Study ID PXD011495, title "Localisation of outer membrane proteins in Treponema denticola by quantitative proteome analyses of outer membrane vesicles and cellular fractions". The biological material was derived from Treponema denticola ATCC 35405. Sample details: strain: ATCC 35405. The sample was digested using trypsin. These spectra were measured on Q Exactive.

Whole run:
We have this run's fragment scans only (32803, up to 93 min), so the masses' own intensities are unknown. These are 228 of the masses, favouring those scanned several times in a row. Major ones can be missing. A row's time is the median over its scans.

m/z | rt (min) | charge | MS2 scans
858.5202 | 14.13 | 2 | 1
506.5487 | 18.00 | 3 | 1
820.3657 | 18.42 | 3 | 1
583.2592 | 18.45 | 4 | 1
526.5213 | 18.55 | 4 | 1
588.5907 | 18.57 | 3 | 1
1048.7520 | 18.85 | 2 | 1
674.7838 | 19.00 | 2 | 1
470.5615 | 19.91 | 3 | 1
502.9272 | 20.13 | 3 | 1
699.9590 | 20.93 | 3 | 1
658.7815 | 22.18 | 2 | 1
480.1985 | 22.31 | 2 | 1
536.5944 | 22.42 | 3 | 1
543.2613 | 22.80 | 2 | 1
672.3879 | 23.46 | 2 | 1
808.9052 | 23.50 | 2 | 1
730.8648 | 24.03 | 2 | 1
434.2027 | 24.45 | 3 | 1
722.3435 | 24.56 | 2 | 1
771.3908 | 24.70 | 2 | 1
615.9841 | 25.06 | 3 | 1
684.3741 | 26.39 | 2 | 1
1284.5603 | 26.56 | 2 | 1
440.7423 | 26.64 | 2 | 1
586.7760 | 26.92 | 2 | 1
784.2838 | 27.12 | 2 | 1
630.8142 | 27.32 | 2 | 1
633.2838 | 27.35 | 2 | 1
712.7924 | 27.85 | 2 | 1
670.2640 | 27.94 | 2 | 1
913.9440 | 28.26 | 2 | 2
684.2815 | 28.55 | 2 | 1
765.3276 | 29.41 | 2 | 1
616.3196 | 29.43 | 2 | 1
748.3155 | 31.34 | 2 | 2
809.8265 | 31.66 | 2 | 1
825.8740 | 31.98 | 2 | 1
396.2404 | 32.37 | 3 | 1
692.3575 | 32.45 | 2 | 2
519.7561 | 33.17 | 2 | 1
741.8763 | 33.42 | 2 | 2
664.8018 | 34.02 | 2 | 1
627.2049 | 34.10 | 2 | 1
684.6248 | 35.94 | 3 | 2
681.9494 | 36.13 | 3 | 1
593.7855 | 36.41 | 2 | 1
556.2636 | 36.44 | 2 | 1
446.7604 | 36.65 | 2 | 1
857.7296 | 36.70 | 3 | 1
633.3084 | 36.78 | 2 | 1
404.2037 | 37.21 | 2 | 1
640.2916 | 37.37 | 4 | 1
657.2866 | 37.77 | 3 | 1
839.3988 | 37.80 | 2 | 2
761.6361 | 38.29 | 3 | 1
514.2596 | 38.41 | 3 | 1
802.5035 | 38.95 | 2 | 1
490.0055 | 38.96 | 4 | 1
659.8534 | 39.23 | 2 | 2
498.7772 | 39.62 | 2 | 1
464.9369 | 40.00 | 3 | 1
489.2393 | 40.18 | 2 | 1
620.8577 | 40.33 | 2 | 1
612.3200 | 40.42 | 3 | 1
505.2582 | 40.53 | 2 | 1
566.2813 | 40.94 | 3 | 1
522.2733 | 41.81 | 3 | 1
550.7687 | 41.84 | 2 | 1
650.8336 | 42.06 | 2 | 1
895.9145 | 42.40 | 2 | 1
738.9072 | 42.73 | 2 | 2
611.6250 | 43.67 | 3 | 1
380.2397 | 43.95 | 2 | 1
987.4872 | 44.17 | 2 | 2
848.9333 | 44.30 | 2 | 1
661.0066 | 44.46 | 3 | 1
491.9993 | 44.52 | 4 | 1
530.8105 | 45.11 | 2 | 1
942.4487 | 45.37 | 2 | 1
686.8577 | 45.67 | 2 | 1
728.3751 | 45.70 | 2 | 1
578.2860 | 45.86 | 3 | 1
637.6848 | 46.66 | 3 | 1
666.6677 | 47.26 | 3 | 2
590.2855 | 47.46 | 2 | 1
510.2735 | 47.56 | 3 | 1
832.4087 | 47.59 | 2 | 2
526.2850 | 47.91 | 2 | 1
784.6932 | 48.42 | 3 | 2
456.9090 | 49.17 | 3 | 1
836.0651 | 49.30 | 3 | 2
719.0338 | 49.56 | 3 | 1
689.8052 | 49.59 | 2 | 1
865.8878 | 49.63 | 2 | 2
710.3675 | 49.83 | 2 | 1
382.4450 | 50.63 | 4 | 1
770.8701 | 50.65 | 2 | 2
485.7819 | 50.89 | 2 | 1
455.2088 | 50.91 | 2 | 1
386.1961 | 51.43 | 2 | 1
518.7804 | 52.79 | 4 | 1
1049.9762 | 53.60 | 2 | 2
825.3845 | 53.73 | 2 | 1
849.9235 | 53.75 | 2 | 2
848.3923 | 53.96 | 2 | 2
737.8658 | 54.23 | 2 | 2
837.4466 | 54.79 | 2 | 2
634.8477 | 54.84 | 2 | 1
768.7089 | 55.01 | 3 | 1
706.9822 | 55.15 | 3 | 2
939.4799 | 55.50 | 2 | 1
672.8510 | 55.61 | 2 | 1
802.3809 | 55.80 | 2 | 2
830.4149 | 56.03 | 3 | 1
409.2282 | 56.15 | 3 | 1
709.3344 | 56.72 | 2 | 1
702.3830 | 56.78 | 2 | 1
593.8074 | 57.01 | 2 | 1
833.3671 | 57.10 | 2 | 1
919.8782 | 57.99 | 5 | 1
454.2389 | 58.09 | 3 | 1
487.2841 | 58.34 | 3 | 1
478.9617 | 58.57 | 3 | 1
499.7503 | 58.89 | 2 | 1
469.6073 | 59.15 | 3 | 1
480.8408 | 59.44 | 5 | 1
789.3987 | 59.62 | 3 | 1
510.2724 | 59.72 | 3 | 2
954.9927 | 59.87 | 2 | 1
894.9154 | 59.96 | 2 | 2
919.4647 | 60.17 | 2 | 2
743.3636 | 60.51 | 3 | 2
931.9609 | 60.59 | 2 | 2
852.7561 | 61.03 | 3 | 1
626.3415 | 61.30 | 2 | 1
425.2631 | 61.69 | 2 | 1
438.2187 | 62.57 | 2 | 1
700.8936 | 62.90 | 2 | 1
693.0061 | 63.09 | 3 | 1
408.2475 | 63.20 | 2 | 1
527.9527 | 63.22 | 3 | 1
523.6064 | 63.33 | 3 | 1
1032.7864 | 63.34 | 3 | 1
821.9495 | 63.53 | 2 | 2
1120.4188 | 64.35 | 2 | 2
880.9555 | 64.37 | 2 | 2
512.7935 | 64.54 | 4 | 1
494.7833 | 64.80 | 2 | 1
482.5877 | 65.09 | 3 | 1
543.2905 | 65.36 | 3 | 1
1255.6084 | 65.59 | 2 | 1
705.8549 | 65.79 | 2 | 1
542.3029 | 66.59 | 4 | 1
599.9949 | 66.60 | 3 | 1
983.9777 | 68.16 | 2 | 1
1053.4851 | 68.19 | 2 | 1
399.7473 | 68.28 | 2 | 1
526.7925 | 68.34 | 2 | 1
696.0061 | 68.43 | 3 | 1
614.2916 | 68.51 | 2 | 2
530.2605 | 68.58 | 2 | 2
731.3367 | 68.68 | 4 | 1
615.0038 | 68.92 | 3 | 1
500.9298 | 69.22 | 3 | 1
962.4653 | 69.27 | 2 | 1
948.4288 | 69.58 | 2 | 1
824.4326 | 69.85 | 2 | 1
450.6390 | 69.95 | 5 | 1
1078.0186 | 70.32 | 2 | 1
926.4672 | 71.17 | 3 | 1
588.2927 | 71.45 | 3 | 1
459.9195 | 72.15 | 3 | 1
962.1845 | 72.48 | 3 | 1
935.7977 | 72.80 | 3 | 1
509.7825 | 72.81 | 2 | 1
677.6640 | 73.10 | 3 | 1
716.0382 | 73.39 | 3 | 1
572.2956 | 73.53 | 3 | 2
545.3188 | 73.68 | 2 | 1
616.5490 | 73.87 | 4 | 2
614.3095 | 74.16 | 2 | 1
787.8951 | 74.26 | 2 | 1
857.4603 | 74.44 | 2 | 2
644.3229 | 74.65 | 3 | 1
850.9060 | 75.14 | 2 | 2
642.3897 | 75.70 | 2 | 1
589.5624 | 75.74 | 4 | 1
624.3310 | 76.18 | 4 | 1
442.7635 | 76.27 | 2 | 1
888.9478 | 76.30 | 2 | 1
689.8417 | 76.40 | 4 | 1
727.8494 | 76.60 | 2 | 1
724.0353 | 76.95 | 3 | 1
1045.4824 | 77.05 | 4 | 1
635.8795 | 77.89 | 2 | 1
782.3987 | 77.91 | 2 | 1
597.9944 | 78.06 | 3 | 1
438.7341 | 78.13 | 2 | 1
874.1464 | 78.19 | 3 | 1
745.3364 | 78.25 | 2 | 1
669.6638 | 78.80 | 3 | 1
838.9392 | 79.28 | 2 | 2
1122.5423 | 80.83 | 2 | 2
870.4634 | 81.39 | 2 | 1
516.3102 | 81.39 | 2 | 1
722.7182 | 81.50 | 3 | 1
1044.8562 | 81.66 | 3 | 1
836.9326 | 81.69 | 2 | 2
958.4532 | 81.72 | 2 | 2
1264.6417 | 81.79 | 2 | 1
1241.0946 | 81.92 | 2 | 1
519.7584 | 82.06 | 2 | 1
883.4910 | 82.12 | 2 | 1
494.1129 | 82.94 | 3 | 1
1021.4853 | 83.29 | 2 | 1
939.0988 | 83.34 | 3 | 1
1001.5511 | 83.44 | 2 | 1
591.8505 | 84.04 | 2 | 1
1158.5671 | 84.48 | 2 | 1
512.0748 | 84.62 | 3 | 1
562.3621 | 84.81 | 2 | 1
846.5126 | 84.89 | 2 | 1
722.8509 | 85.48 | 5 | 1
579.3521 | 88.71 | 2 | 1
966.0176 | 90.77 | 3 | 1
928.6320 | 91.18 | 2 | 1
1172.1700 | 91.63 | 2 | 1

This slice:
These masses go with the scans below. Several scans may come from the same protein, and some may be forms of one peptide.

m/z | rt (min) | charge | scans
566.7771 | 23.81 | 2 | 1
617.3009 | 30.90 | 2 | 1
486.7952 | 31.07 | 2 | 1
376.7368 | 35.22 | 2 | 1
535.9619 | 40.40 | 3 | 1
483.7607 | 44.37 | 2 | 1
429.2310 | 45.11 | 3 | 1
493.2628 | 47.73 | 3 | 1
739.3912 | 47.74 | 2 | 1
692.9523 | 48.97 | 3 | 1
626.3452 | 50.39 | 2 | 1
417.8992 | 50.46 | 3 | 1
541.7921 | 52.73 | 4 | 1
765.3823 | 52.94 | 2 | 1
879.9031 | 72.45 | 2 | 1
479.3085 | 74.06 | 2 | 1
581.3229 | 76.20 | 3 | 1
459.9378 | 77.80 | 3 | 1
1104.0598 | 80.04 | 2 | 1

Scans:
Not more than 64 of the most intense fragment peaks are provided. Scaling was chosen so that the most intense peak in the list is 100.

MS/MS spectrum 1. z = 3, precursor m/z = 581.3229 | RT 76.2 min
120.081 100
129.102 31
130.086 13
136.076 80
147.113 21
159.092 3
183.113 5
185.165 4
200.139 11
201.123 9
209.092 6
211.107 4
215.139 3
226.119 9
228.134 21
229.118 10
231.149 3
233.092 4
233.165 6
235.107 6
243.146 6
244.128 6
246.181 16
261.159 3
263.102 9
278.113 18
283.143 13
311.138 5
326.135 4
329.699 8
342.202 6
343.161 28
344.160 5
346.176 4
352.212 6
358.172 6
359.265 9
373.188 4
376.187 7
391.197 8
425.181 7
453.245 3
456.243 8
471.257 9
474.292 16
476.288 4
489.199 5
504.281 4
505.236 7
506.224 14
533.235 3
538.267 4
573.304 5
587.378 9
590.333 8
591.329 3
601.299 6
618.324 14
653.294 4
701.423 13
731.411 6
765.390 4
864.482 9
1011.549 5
Fragment matches: y1 147.113; y2 246.181; y3 359.265; y4 474.292; y5 587.378; y6 701.423; y7 864.482; y8 1011.549; b2 228.134; b4 471.257; b5 618.324; b6 731.411; y1-H2O 129.102; y1-NH3 130.086; b2-NH3 211.107; b4-H2O 453.245; b5-NH3 601.299; a2 200.139; a5 590.333; internal ID-CO 201.123; internal ID 229.118; internal FI-CO 233.165; internal DF-CO 235.107; internal NK 243.146; internal KD 244.128; internal FI 261.159; internal DF 263.102; internal YN 278.113; internal FY-CO 283.143; internal FY 311.138; internal IDI 342.202; internal NID 343.161; internal NKD 358.172; internal DFI 376.187; internal KDF 391.197; internal FYN 425.181; internal NIDI 456.243; internal KDFI 504.281; internal YNID 506.224; internal IFYN 538.267; immonium F 120.081; immonium Y 136.076
Leading candidate: INKDFIFYNIDIVK (99%)
Source protein: Lipoprotein, putative (TDE_0117, Q73RH1)

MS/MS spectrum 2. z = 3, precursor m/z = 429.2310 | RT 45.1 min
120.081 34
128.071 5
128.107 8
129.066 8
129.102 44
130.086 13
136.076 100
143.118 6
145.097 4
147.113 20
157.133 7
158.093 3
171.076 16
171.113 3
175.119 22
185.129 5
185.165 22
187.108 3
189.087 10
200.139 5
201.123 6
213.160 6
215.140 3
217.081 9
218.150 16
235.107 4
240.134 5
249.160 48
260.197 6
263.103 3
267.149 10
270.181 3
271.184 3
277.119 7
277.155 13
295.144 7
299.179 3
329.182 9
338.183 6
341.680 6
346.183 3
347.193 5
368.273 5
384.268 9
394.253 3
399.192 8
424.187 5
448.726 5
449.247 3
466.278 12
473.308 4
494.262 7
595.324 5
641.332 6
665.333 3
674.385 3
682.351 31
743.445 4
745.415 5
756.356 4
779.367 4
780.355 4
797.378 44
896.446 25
Fragment matches: y1 175.119; y2 338.183; y3 466.278; y4 595.324; y5 682.351; y5 2+ 341.680; y6 797.378; y6 2+ 399.192; y7 896.446; y7 2+ 448.726; b2 277.155; y1-NH3 158.093; y3-NH3 449.247; y6-H2O 779.367; y6-NH3 780.355; a2 249.160; internal LV-CO 185.165; internal SE-CO 189.087; internal LV 213.160; internal SE 217.081; immonium Y 136.076
Leading candidate: IYLVDSEKYR (99%)
Source protein: Lipoprotein, putative (TDE_0117, Q73RH1)

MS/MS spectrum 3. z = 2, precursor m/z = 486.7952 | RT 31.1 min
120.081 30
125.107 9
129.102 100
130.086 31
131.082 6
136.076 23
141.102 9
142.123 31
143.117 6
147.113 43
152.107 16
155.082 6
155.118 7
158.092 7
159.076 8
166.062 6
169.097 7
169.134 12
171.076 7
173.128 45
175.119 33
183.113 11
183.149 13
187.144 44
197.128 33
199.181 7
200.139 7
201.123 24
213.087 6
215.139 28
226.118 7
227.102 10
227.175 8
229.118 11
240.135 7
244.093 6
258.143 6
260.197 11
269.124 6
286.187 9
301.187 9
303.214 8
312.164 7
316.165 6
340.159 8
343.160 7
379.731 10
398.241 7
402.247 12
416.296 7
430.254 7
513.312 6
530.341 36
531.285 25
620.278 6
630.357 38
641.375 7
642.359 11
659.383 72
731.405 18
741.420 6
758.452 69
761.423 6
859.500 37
Fragment matches: y1 147.113; y2 303.214; y3 416.296; y4 530.341; y5 659.383; y6 758.452; y6 2+ 379.731; y7 859.500; y7 2+ 430.254; b2 215.139; y1-H2O 129.102; y1-NH3 130.086; y2-NH3 286.187; y4-NH3 513.312; y5-H2O 641.375; y5-NH3 642.359; y6-NH3 741.420; b2-H2O 197.128; a2 187.144; internal TV-CO 173.128; internal TV-H2O 183.113; internal TV 201.123; internal VE 229.118; internal EN 244.093; internal VEN 343.160
Leading candidate: LTVENLRK (99%)
Source protein: Lipoprotein, putative (TDE_0117, Q73RH1)

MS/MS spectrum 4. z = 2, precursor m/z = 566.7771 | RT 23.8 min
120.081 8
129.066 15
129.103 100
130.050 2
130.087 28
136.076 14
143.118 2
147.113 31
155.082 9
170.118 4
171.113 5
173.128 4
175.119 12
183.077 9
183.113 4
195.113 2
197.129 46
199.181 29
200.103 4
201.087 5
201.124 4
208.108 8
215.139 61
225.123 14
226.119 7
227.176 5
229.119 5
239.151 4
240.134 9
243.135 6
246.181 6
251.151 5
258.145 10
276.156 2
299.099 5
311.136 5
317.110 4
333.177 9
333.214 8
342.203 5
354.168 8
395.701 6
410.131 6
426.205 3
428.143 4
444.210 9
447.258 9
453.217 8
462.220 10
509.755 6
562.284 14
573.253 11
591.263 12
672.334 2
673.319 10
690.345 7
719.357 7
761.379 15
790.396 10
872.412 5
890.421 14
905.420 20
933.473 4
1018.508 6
Fragment matches: y1 147.113; y2 246.181; y3 333.214; y4 447.258; y5 562.284; y6 690.345; y7 761.379; y8 890.421; b2 243.135; y1-H2O 129.103; y1-NH3 130.087; y6-H2O 672.334; y6-NH3 673.319; y8-H2O 872.412; b2-H2O 225.123; b3-H2O 354.168; a2 215.139; internal DNS-H2O 299.099; internal DNS 317.110
Leading candidate: EIEAQDNSVK (99%)
Source protein: Uncharacterized protein (TDE_2112, Q73KV5)

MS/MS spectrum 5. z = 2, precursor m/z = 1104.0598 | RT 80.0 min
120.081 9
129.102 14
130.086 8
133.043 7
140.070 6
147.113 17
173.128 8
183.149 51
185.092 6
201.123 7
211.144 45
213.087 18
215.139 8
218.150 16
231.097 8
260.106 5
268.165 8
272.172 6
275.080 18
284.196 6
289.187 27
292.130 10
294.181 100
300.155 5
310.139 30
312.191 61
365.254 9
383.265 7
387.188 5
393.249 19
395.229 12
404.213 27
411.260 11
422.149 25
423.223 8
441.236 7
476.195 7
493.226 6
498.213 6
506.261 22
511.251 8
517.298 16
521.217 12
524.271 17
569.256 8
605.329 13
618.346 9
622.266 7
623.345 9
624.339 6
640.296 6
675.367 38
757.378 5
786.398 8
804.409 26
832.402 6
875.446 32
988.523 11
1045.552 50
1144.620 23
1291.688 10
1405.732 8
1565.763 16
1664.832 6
Fragment matches: none made
Leading candidate: none found

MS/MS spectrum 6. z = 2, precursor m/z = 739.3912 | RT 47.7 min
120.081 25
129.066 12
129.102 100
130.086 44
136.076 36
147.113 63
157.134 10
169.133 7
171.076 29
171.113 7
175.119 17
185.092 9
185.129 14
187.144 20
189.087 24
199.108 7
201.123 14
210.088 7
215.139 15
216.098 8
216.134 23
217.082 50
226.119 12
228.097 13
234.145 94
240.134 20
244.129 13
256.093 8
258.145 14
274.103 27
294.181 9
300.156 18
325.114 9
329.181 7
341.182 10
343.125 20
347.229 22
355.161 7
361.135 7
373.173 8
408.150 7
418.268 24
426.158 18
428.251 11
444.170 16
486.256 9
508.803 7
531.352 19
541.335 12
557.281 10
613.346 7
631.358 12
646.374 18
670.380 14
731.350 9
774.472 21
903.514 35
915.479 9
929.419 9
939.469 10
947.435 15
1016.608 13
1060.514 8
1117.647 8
Fragment matches: y1 147.113; y2 234.145; y3 347.229; y4 418.268; y5 531.352; y6 646.374; y7 774.472; y8 903.514; y9 2+ 508.803; y10 1117.647; y12 2+ 631.358; b2 217.082; b3 274.103; b4 361.135; b9 947.435; b10 1060.514; y1-H2O 129.102; y1-NH3 130.086; y2-H2O 216.134; b3-H2O 256.093; b4-H2O 343.125; b5-H2O 444.170; b9-H2O 929.419; a2 189.087; internal IA-CO 157.134; internal IA 185.129; internal TI-CO 187.144; internal LS 201.123; internal TI 215.139; internal EK-H2O 240.134; internal KD 244.129; internal EK 258.145; internal DIA 300.156; internal EKD-H2O 355.161; internal EKD 373.173; internal KDIA 428.251; internal IEKD 486.256
Leading candidate: TDGSTIEKDIALSK (99%)
Source protein: Lipoprotein, putative (TDE_0117, Q73RH1)

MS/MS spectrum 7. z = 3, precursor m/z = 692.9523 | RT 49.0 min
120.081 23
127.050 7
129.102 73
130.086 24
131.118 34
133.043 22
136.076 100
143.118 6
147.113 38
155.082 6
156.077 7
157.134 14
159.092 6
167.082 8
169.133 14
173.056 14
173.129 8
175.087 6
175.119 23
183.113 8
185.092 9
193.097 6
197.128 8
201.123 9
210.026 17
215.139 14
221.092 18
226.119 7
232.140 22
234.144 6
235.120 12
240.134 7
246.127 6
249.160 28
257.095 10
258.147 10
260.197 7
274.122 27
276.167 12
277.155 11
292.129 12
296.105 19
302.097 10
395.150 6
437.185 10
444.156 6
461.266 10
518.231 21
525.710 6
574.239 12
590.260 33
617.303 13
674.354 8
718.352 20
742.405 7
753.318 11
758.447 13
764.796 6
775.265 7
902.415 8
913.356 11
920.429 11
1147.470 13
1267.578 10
Fragment matches: y1 147.113; y5 590.260; y6 753.318; y7 913.356; y8 2+ 525.710; y9 1147.470; y9 2+ 574.239; b2 274.122; b3 437.185; y1-H2O 129.102; y1-NH3 130.086; y2-H2O 258.147; a2 246.127; internal C(cam)PH 395.150; internal PGC(cam)E 444.156; immonium C(cam) 133.043; immonium Y 136.076
Leading candidate: LC(cam)YIYGC(cam)PHC(cam)YPGC(cam)EK (99%)
Source protein: Uncharacterized protein (TDE_0199, Q73R92)

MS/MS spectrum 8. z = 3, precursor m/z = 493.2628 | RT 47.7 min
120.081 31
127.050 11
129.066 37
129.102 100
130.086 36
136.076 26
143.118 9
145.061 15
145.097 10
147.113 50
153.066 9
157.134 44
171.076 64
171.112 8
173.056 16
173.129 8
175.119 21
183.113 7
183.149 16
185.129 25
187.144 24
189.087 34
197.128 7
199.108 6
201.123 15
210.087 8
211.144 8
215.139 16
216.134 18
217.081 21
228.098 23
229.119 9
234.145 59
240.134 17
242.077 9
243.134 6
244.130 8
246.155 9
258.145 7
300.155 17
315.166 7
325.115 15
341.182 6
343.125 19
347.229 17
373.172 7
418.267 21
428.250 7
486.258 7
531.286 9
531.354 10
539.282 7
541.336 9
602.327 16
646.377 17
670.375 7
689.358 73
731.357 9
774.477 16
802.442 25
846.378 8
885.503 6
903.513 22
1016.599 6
Same neutral mass as scan 6, at another charge and at about the same time. Recurring here: scan 6's y1, y2, y3, y4, y5, y6, y7 and y8.
Fragment matches: y1 147.113; y2 234.145; y3 347.229; y4 418.267; y5 531.354; y6 646.377; y7 774.477; y8 903.513; y9 1016.599; b2 217.081; y1-H2O 129.102; y1-NH3 130.086; y2-H2O 216.134; y4-NH3 2+ 201.123; y8-H2O 885.503; b4-H2O 343.125; a2 189.087; internal DIA 300.155; internal EKD 373.172; internal KDIA 428.250; internal IEKD 486.258
Leading candidate: TDGSTIEKDIALSK (99%)
Source protein: Lipoprotein, putative (TDE_0117, Q73RH1)

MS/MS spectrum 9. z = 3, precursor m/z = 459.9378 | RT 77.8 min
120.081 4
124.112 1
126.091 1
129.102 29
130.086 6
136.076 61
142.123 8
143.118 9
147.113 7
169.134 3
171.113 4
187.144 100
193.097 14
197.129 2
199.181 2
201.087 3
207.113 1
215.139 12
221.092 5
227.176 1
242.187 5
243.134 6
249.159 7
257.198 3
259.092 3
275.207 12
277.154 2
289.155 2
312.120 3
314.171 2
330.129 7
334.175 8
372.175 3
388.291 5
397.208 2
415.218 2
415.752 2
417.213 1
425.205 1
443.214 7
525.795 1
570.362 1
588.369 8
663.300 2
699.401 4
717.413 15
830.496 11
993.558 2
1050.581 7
Fragment matches: y1 147.113; y2 275.207; y3 388.291; y5 588.369; y6 717.413; y7 830.496; y7 2+ 415.752; y8 993.558; y9 1050.581; y9 2+ 525.795; b2 215.139; y1-H2O 129.102; y1-NH3 130.086; y2-H2O 257.198; y5-H2O 570.362; y6-H2O 699.401; b2-H2O 197.129; a2 187.144; internal LG-CO 143.118; internal LG 171.113; internal GY-CO 193.097; internal IL-CO 199.181; internal EA 201.087; internal GY 221.092; internal IL 227.176; internal LK 242.187; internal LE 243.134; internal YL-CO 249.159; internal EE 259.092; internal YL 277.154; internal EEA-H2O 312.120; internal EAL 314.171; internal EEA 330.129; internal LGY 334.175; internal LEE 372.175; internal LEEA 443.214; immonium Y 136.076
Leading candidate: TILGYLEEALKK (99%)
Source protein: Lipoprotein, putative (TDE_0117, Q73RH1)

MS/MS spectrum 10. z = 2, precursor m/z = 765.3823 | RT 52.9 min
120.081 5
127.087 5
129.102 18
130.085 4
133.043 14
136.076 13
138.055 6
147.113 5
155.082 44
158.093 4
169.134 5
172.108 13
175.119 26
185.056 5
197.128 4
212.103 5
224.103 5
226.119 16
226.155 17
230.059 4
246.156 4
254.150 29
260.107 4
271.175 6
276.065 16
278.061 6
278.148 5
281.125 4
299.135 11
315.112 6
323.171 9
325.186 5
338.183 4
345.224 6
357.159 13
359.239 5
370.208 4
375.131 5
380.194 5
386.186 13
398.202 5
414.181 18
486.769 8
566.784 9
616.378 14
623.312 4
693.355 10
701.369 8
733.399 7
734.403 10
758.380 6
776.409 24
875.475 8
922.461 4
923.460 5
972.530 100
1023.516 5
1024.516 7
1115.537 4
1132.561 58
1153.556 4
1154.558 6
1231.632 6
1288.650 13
Fragment matches: y1 175.119; y2 246.156; y3 359.239; y6 616.378; y7 776.409; y8 875.475; y9 972.530; y9 2+ 486.769; y10 1132.561; y10 2+ 566.784; y11 1231.632; y12 1288.650; y13 2+ 693.355; b4 299.135; b5 398.202; y1-NH3 158.093; y10-NH3 1115.537; b3-H2O 224.103; b4-H2O 281.125; b5-H2O 380.194; a5 370.208; internal PG-CO 127.087; internal PG 155.082; internal PV-CO 169.134; internal PV 197.128; internal PGV 254.150; internal VC(cam) 260.107; internal VC(cam)P 357.159; internal PGVC(cam) 414.181; immonium C(cam) 133.043
Leading candidate: GSPGVC(cam)PVC(cam)GTVLAR (99%)
Source protein: Uncharacterized protein (TDE_0199, Q73R92)

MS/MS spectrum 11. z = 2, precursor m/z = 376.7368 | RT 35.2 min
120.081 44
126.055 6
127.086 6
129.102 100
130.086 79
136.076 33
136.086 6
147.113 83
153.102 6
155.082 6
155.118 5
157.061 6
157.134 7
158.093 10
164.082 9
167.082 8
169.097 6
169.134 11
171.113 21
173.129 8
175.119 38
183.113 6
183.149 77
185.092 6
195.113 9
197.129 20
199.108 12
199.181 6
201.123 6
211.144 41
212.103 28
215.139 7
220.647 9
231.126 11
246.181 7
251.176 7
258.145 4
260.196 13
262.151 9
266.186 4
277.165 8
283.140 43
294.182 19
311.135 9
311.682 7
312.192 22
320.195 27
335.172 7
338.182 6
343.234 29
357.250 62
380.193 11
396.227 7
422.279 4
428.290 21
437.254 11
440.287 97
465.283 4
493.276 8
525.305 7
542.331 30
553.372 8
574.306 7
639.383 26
Fragment matches: y1 147.113; y2 260.196; y3 357.250; y4 428.290; y5 542.331; y6 639.383; y6 2+ 320.195; b2 211.144; b4 396.227; b5 493.276; y1-H2O 129.102; y1-NH3 130.086; y5-NH3 525.305; y6-NH3 2+ 311.682; a2 183.149; a5 465.283; internal PNA 283.140; internal PNAP 380.193
Leading candidate: LPNAPIK (98%)
Source protein: Lipoprotein, putative (TDE_0117, Q73RH1)

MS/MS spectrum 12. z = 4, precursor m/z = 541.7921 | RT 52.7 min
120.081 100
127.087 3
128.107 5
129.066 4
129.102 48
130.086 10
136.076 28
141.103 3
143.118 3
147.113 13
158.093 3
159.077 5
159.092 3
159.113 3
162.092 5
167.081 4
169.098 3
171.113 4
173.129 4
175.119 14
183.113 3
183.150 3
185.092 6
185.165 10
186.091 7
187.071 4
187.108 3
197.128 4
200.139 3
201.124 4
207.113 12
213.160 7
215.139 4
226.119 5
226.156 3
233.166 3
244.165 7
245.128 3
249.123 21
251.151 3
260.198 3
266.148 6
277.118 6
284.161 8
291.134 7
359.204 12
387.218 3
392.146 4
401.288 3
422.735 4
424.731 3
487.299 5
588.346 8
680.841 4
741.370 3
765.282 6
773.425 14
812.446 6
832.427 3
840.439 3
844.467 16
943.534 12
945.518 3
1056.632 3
Fragment matches: y1 175.119; y3 359.204; y4 487.299; y5 588.346; y7 773.425; y7 2+ 387.218; y8 844.467; y8 2+ 422.735; y9 943.534; b2 277.118; b3 392.146; y1-NH3 158.093; y2-NH3 245.128; a2 249.123; internal AG 129.066; internal VA-CO 143.118; internal AS 159.077; internal SV-CO 159.113; internal PS-H2O 167.081; internal SV-H2O 169.098; internal VA 171.113; internal PS 185.092; internal VI-CO 185.165; internal DA 187.071; internal SV 187.108; internal VI 213.160; internal KP 226.156; internal PSV-H2O 266.148; internal PSV 284.161; immonium F 120.081
Leading candidate: FEDASFKPSVIVAGQTKPSR (99%)
Source protein: Uncharacterized protein (TDE_2112, Q73KV5)

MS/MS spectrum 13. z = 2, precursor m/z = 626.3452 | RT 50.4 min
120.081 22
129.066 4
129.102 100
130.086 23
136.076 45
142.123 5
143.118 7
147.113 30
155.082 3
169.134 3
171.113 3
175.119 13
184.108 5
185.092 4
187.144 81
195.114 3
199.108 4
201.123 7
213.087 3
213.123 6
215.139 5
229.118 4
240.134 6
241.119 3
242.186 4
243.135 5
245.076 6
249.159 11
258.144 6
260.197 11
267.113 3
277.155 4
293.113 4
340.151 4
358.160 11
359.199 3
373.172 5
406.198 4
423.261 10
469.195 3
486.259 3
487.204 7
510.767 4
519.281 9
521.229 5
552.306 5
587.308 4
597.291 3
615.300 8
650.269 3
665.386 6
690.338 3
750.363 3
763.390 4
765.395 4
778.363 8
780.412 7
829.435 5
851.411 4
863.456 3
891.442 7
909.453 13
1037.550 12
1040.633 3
Fragment matches: y1 147.113; y2 260.197; y3 423.261; y4 552.306; y5 665.386; y6 780.412; y7 909.453; y8 1037.550; y8 2+ 519.281; b2 215.139; b5 587.308; b7 829.435; y1-H2O 129.102; y1-NH3 130.086; y2-H2O 242.186; y6-NH3 763.390; y7-H2O 891.442; y8-NH3 2+ 510.767; a2 187.144; internal DI-CO 201.123; internal DI 229.118; internal KE-H2O 240.134; internal IE 243.135; internal ED 245.076; internal YL-CO 249.159; internal KE 258.144; internal YL 277.155; internal EY 293.113; internal EDI-H2O 340.151; internal EDI 358.160; internal KED 373.172; internal IEY 406.198; internal IKED 486.259; internal EDIE 487.204; immonium Y 136.076
Leading candidate: TIKEDIEYLK (99%)
Source protein: Lipoprotein, putative (TDE_0117, Q73RH1)

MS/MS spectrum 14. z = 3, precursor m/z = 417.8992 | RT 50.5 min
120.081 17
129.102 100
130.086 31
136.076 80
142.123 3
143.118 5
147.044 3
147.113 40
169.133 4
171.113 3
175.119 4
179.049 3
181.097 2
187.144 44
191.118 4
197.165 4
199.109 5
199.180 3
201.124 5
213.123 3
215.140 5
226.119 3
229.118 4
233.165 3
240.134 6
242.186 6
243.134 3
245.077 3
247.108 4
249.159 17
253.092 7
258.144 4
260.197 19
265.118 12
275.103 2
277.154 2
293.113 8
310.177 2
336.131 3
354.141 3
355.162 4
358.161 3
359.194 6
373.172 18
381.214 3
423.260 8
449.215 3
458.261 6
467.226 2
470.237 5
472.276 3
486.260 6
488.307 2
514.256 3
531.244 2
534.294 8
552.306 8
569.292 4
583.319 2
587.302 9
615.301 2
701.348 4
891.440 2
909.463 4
The same neutral mass as scan 13, at another charge and at about the same time. Recurring here: scan 13's b2, b5, y1, y2, y3, y4 and y7.
Fragment matches: y1 147.113; y2 260.197; y3 423.260; y4 552.306; y7 909.463; b2 215.140; b4 472.276; b5 587.302; y1-H2O 129.102; y1-NH3 130.086; y2-H2O 242.186; y4-H2O 534.294; y7-H2O 891.440; b5-H2O 569.292; a2 187.144; internal DI-CO 201.124; internal DI 229.118; internal KE-H2O 240.134; internal IE 243.134; internal ED 245.077; internal YL-CO 249.159; internal KE 258.144; internal EY-CO 265.118; internal EY-H2O 275.103; internal YL 277.154; internal EY 293.113; internal KED-H2O 355.162; internal EDI 358.161; internal KED 373.172; internal IKED 486.260; immonium Y 136.076
Leading candidate: TIKEDIEYLK (99%)
Source protein: Lipoprotein, putative (TDE_0117, Q73RH1)

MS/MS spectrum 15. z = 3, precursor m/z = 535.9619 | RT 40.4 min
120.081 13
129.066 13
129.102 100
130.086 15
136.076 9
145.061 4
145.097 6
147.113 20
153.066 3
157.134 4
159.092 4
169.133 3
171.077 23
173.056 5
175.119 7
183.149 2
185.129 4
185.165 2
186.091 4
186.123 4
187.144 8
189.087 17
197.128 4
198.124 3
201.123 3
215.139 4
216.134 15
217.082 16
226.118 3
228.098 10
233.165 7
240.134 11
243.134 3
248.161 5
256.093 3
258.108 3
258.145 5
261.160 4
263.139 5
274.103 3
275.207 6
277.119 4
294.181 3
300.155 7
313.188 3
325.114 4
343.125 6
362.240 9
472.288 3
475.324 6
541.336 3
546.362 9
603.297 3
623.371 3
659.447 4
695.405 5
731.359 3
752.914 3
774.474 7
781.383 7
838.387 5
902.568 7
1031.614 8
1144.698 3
Compared with scan 6, the neutral mass is about 128.10 Da heavier. Shared peaks include that scan's b2, b3 and y1. Shifted by that mass: scan 6's y2 to 362.240 (y3 here), y3 to 475.324 (y4 here), y4 to 546.362 (y5 here), y5 to 659.447 (y6 here), y6 to 774.474 (y7 here).
Fragment matches: y1 147.113; y2 275.207; y3 362.240; y4 475.324; y5 546.362; y6 659.447; y7 774.474; y8 902.568; y9 1031.614; y10 1144.698; y11 2+ 623.371; y13 2+ 695.405; y14 2+ 752.914; b2 217.082; b3 274.103; y1-H2O 129.102; y1-NH3 130.086; b3-H2O 256.093; b4-H2O 343.125; a2 189.087; internal DIA 300.155
Leading candidate: TDGSTIEKDIALSKK (99%)
Source protein: Lipoprotein, putative (TDE_0117, Q73RH1)

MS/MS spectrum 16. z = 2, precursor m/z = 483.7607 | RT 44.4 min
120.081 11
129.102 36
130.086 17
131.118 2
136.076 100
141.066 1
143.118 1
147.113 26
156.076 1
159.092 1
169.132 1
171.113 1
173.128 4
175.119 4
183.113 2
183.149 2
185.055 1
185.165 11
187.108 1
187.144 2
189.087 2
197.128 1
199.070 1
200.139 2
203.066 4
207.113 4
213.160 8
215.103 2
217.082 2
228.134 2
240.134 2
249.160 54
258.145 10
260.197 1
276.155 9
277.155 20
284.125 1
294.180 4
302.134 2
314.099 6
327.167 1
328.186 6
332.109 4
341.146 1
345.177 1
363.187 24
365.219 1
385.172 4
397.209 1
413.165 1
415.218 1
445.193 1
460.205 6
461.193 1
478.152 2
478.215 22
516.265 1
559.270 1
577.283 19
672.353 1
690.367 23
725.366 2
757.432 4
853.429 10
Against scan 2, the neutral mass is about 319.16 Da lighter. Recurring here: scan 2's b2. Moved by the same mass: that scan's y3 to 147.113 (y1 here), y4 to 276.155 (y2 here), y5 to 363.187 (y3 here), y6 to 478.215 (y4 here), y7 to 577.283 (y5 here).
Fragment matches: y1 147.113; y2 276.155; y3 363.187; y4 478.215; y5 577.283; y6 690.367; y7 853.429; b2 277.155; y1-H2O 129.102; y1-NH3 130.086; y2-H2O 258.145; y3-H2O 345.177; y4-H2O 460.205; y5-H2O 559.270; y6-H2O 672.353; a2 249.160; internal DS-H2O 185.055; internal LV-CO 185.165; internal VD-CO 187.108; internal SE-CO 189.087; internal SE-H2O 199.070; internal DS 203.066; internal LV 213.160; internal VD 215.103; internal SE 217.082; internal VDS-H2O 284.125; internal VDS 302.134; internal DSE-H2O 314.099; internal LVD 328.186; internal DSE 332.109; internal LVDS 415.218; immonium Y 136.076
Leading candidate: IYLVDSEK (99%)
Source protein: Lipoprotein, putative (TDE_0117, Q73RH1)

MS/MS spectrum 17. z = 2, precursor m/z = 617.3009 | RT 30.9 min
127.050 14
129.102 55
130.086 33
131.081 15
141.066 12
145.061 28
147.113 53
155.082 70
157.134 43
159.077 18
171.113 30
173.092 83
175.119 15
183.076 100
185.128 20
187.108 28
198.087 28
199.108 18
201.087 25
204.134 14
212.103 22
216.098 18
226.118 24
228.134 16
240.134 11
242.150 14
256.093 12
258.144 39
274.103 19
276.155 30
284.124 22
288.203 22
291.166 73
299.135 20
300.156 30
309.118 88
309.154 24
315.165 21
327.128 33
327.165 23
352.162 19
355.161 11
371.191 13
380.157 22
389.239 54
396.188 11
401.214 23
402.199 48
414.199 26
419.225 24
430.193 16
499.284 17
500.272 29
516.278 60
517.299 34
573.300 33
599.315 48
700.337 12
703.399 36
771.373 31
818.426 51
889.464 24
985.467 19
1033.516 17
Fragment matches: y1 147.113; y2 276.155; y3 389.239; y4 517.299; y6 703.399; y7 818.426; y8 889.464; y10 1033.516; b2 201.087; y1-H2O 129.102; y1-NH3 130.086; y2-H2O 258.144; y4-H2O 499.284; y4-NH3 500.272; b2-H2O 183.076; b4-H2O 327.128; a2 173.092; internal AGS-H2O 198.087; internal AGS 216.098; internal SAD-H2O 256.093; internal SAD 274.103; internal SVQ 315.165; internal QLE 371.191; internal DSVQ 430.193
Leading candidate: EAGSADSVQLEK (99%)
Source protein: Lipoprotein, putative (TDE_0117, Q73RH1)

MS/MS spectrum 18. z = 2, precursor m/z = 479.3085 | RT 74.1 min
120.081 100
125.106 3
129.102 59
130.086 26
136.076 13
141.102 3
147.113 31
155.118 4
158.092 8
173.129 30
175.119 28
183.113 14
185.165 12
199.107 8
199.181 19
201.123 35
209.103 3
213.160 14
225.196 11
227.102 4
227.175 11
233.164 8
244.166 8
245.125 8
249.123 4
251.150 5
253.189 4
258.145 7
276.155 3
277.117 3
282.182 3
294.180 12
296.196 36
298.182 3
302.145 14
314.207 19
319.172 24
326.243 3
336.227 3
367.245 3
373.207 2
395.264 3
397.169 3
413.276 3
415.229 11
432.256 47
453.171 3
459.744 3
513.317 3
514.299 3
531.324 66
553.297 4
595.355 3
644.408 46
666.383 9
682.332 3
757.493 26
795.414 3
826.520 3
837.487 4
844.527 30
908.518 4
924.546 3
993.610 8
Fragment matches: y1 175.119; y3 319.172; y4 432.256; y5 531.324; y6 644.408; y7 757.493; y8 844.527; b2 201.123; b3 314.207; y1-NH3 158.092; y2-NH3 245.125; y3-NH3 302.145; y4-NH3 415.229; y5-H2O 513.317; y5-NH3 514.299; y8-H2O 826.520; b2-H2O 183.113; b3-H2O 296.196; a2 173.129; internal LV-CO 185.165; internal LL-CO 199.181; internal LV 213.160; internal LL 227.175; internal LGS 258.145; internal LLV 326.243; internal SLLV 413.276
Leading candidate: LSLLVLGSR (95%)
Source protein: Probable lipid II flippase MurJ (mviN, Q73QV1)

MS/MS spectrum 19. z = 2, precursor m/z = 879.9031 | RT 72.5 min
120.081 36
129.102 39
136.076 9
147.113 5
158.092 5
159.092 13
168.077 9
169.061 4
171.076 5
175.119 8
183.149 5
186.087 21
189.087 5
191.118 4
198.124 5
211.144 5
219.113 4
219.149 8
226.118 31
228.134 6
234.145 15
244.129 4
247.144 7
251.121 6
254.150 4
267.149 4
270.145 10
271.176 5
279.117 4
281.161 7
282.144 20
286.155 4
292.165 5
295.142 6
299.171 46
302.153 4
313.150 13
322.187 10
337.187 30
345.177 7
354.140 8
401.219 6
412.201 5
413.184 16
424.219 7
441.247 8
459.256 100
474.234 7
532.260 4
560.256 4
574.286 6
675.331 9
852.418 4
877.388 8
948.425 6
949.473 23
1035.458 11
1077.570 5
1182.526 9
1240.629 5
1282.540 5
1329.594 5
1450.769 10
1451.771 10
Fragment matches: y1 147.113; y2 234.145; y4 459.256; y5 574.286; y6 675.331; y8 877.388; y9 948.425; y10 1035.458; y11 1182.526; y12 1329.594; b2 186.087; b3 299.171; y1-H2O 129.102; y3-NH3 345.177; y4-H2O 441.247; b2-H2O 168.077; b2-NH3 169.061; b3-H2O 281.161; b3-NH3 282.144; b4-H2O 412.201; b4-NH3 413.184; b5-NH3 560.256; b12-H2O 1282.540; a2 158.092; a3 271.176; internal PQ-CO 198.124; internal PQ 226.118; internal MF-CO 251.121; internal FF-CO 267.149; internal MF 279.117; internal FF 295.142; internal GLM 302.153; internal PQS 313.150; immonium F 120.081
Leading candidate: QGLMFFSASDTDPQSK (99%)
Source protein: Lipoprotein, putative (TDE_0117, Q73RH1)

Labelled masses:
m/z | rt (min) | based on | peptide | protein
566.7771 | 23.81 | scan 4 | EIEAQDNSVK | Uncharacterized protein (Q73KV5)
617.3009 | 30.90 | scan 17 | EAGSADSVQLEK | Lipoprotein, putative (Q73RH1)
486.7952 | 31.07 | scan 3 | LTVENLRK | Lipoprotein, putative (Q73RH1)
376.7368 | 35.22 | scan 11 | LPNAPIK | Lipoprotein, putative (Q73RH1)
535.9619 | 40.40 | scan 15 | TDGSTIEKDIALSKK | Lipoprotein, putative (Q73RH1)
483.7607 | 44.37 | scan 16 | IYLVDSEK | Lipoprotein, putative (Q73RH1)
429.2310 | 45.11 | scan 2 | IYLVDSEKYR | Lipoprotein, putative (Q73RH1)
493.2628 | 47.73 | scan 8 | TDGSTIEKDIALSK | Lipoprotein, putative (Q73RH1)
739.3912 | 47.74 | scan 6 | TDGSTIEKDIALSK | Lipoprotein, putative (Q73RH1)
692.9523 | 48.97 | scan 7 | LC(cam)YIYGC(cam)PHC(cam)YPGC(cam)EK | Uncharacterized protein (Q73R92)
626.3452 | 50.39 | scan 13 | TIKEDIEYLK | Lipoprotein, putative (Q73RH1)
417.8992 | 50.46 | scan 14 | TIKEDIEYLK | Lipoprotein, putative (Q73RH1)
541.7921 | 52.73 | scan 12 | FEDASFKPSVIVAGQTKPSR | Uncharacterized protein (Q73KV5)
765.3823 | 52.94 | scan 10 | GSPGVC(cam)PVC(cam)GTVLAR | Uncharacterized protein (Q73R92)
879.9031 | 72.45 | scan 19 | QGLMFFSASDTDPQSK | Lipoprotein, putative (Q73RH1)
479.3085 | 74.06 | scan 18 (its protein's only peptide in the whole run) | LSLLVLGSR | mviN (rests on one peptide)
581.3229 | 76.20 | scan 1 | INKDFIFYNIDIVK | Lipoprotein, putative (Q73RH1)
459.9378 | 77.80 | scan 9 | TILGYLEEALKK | Lipoprotein, putative (Q73RH1)
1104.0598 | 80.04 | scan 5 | unassigned | -

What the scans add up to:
- Scans 1, 2, 3, 6, 8, 9, 11, 13, 14, 15, 16, 17 and 19: 11 peptides of Lipoprotein, putative (TDE_0117, Q73RH1). These scans cover residues 31-61, 76-101, 154-161, 182-191, 265-283 and 292-301 of its 304 residues.
- Scans 4 and 12: 2 peptides of Uncharacterized protein (TDE_2112, Q73KV5). These scans cover residues 114-123 and 381-400 of its 495 residues.
- Scans 7 and 10: 2 peptides of Uncharacterized protein (TDE_0199, Q73R92). These scans cover residues 79-93 and 109-124 of its 169 residues.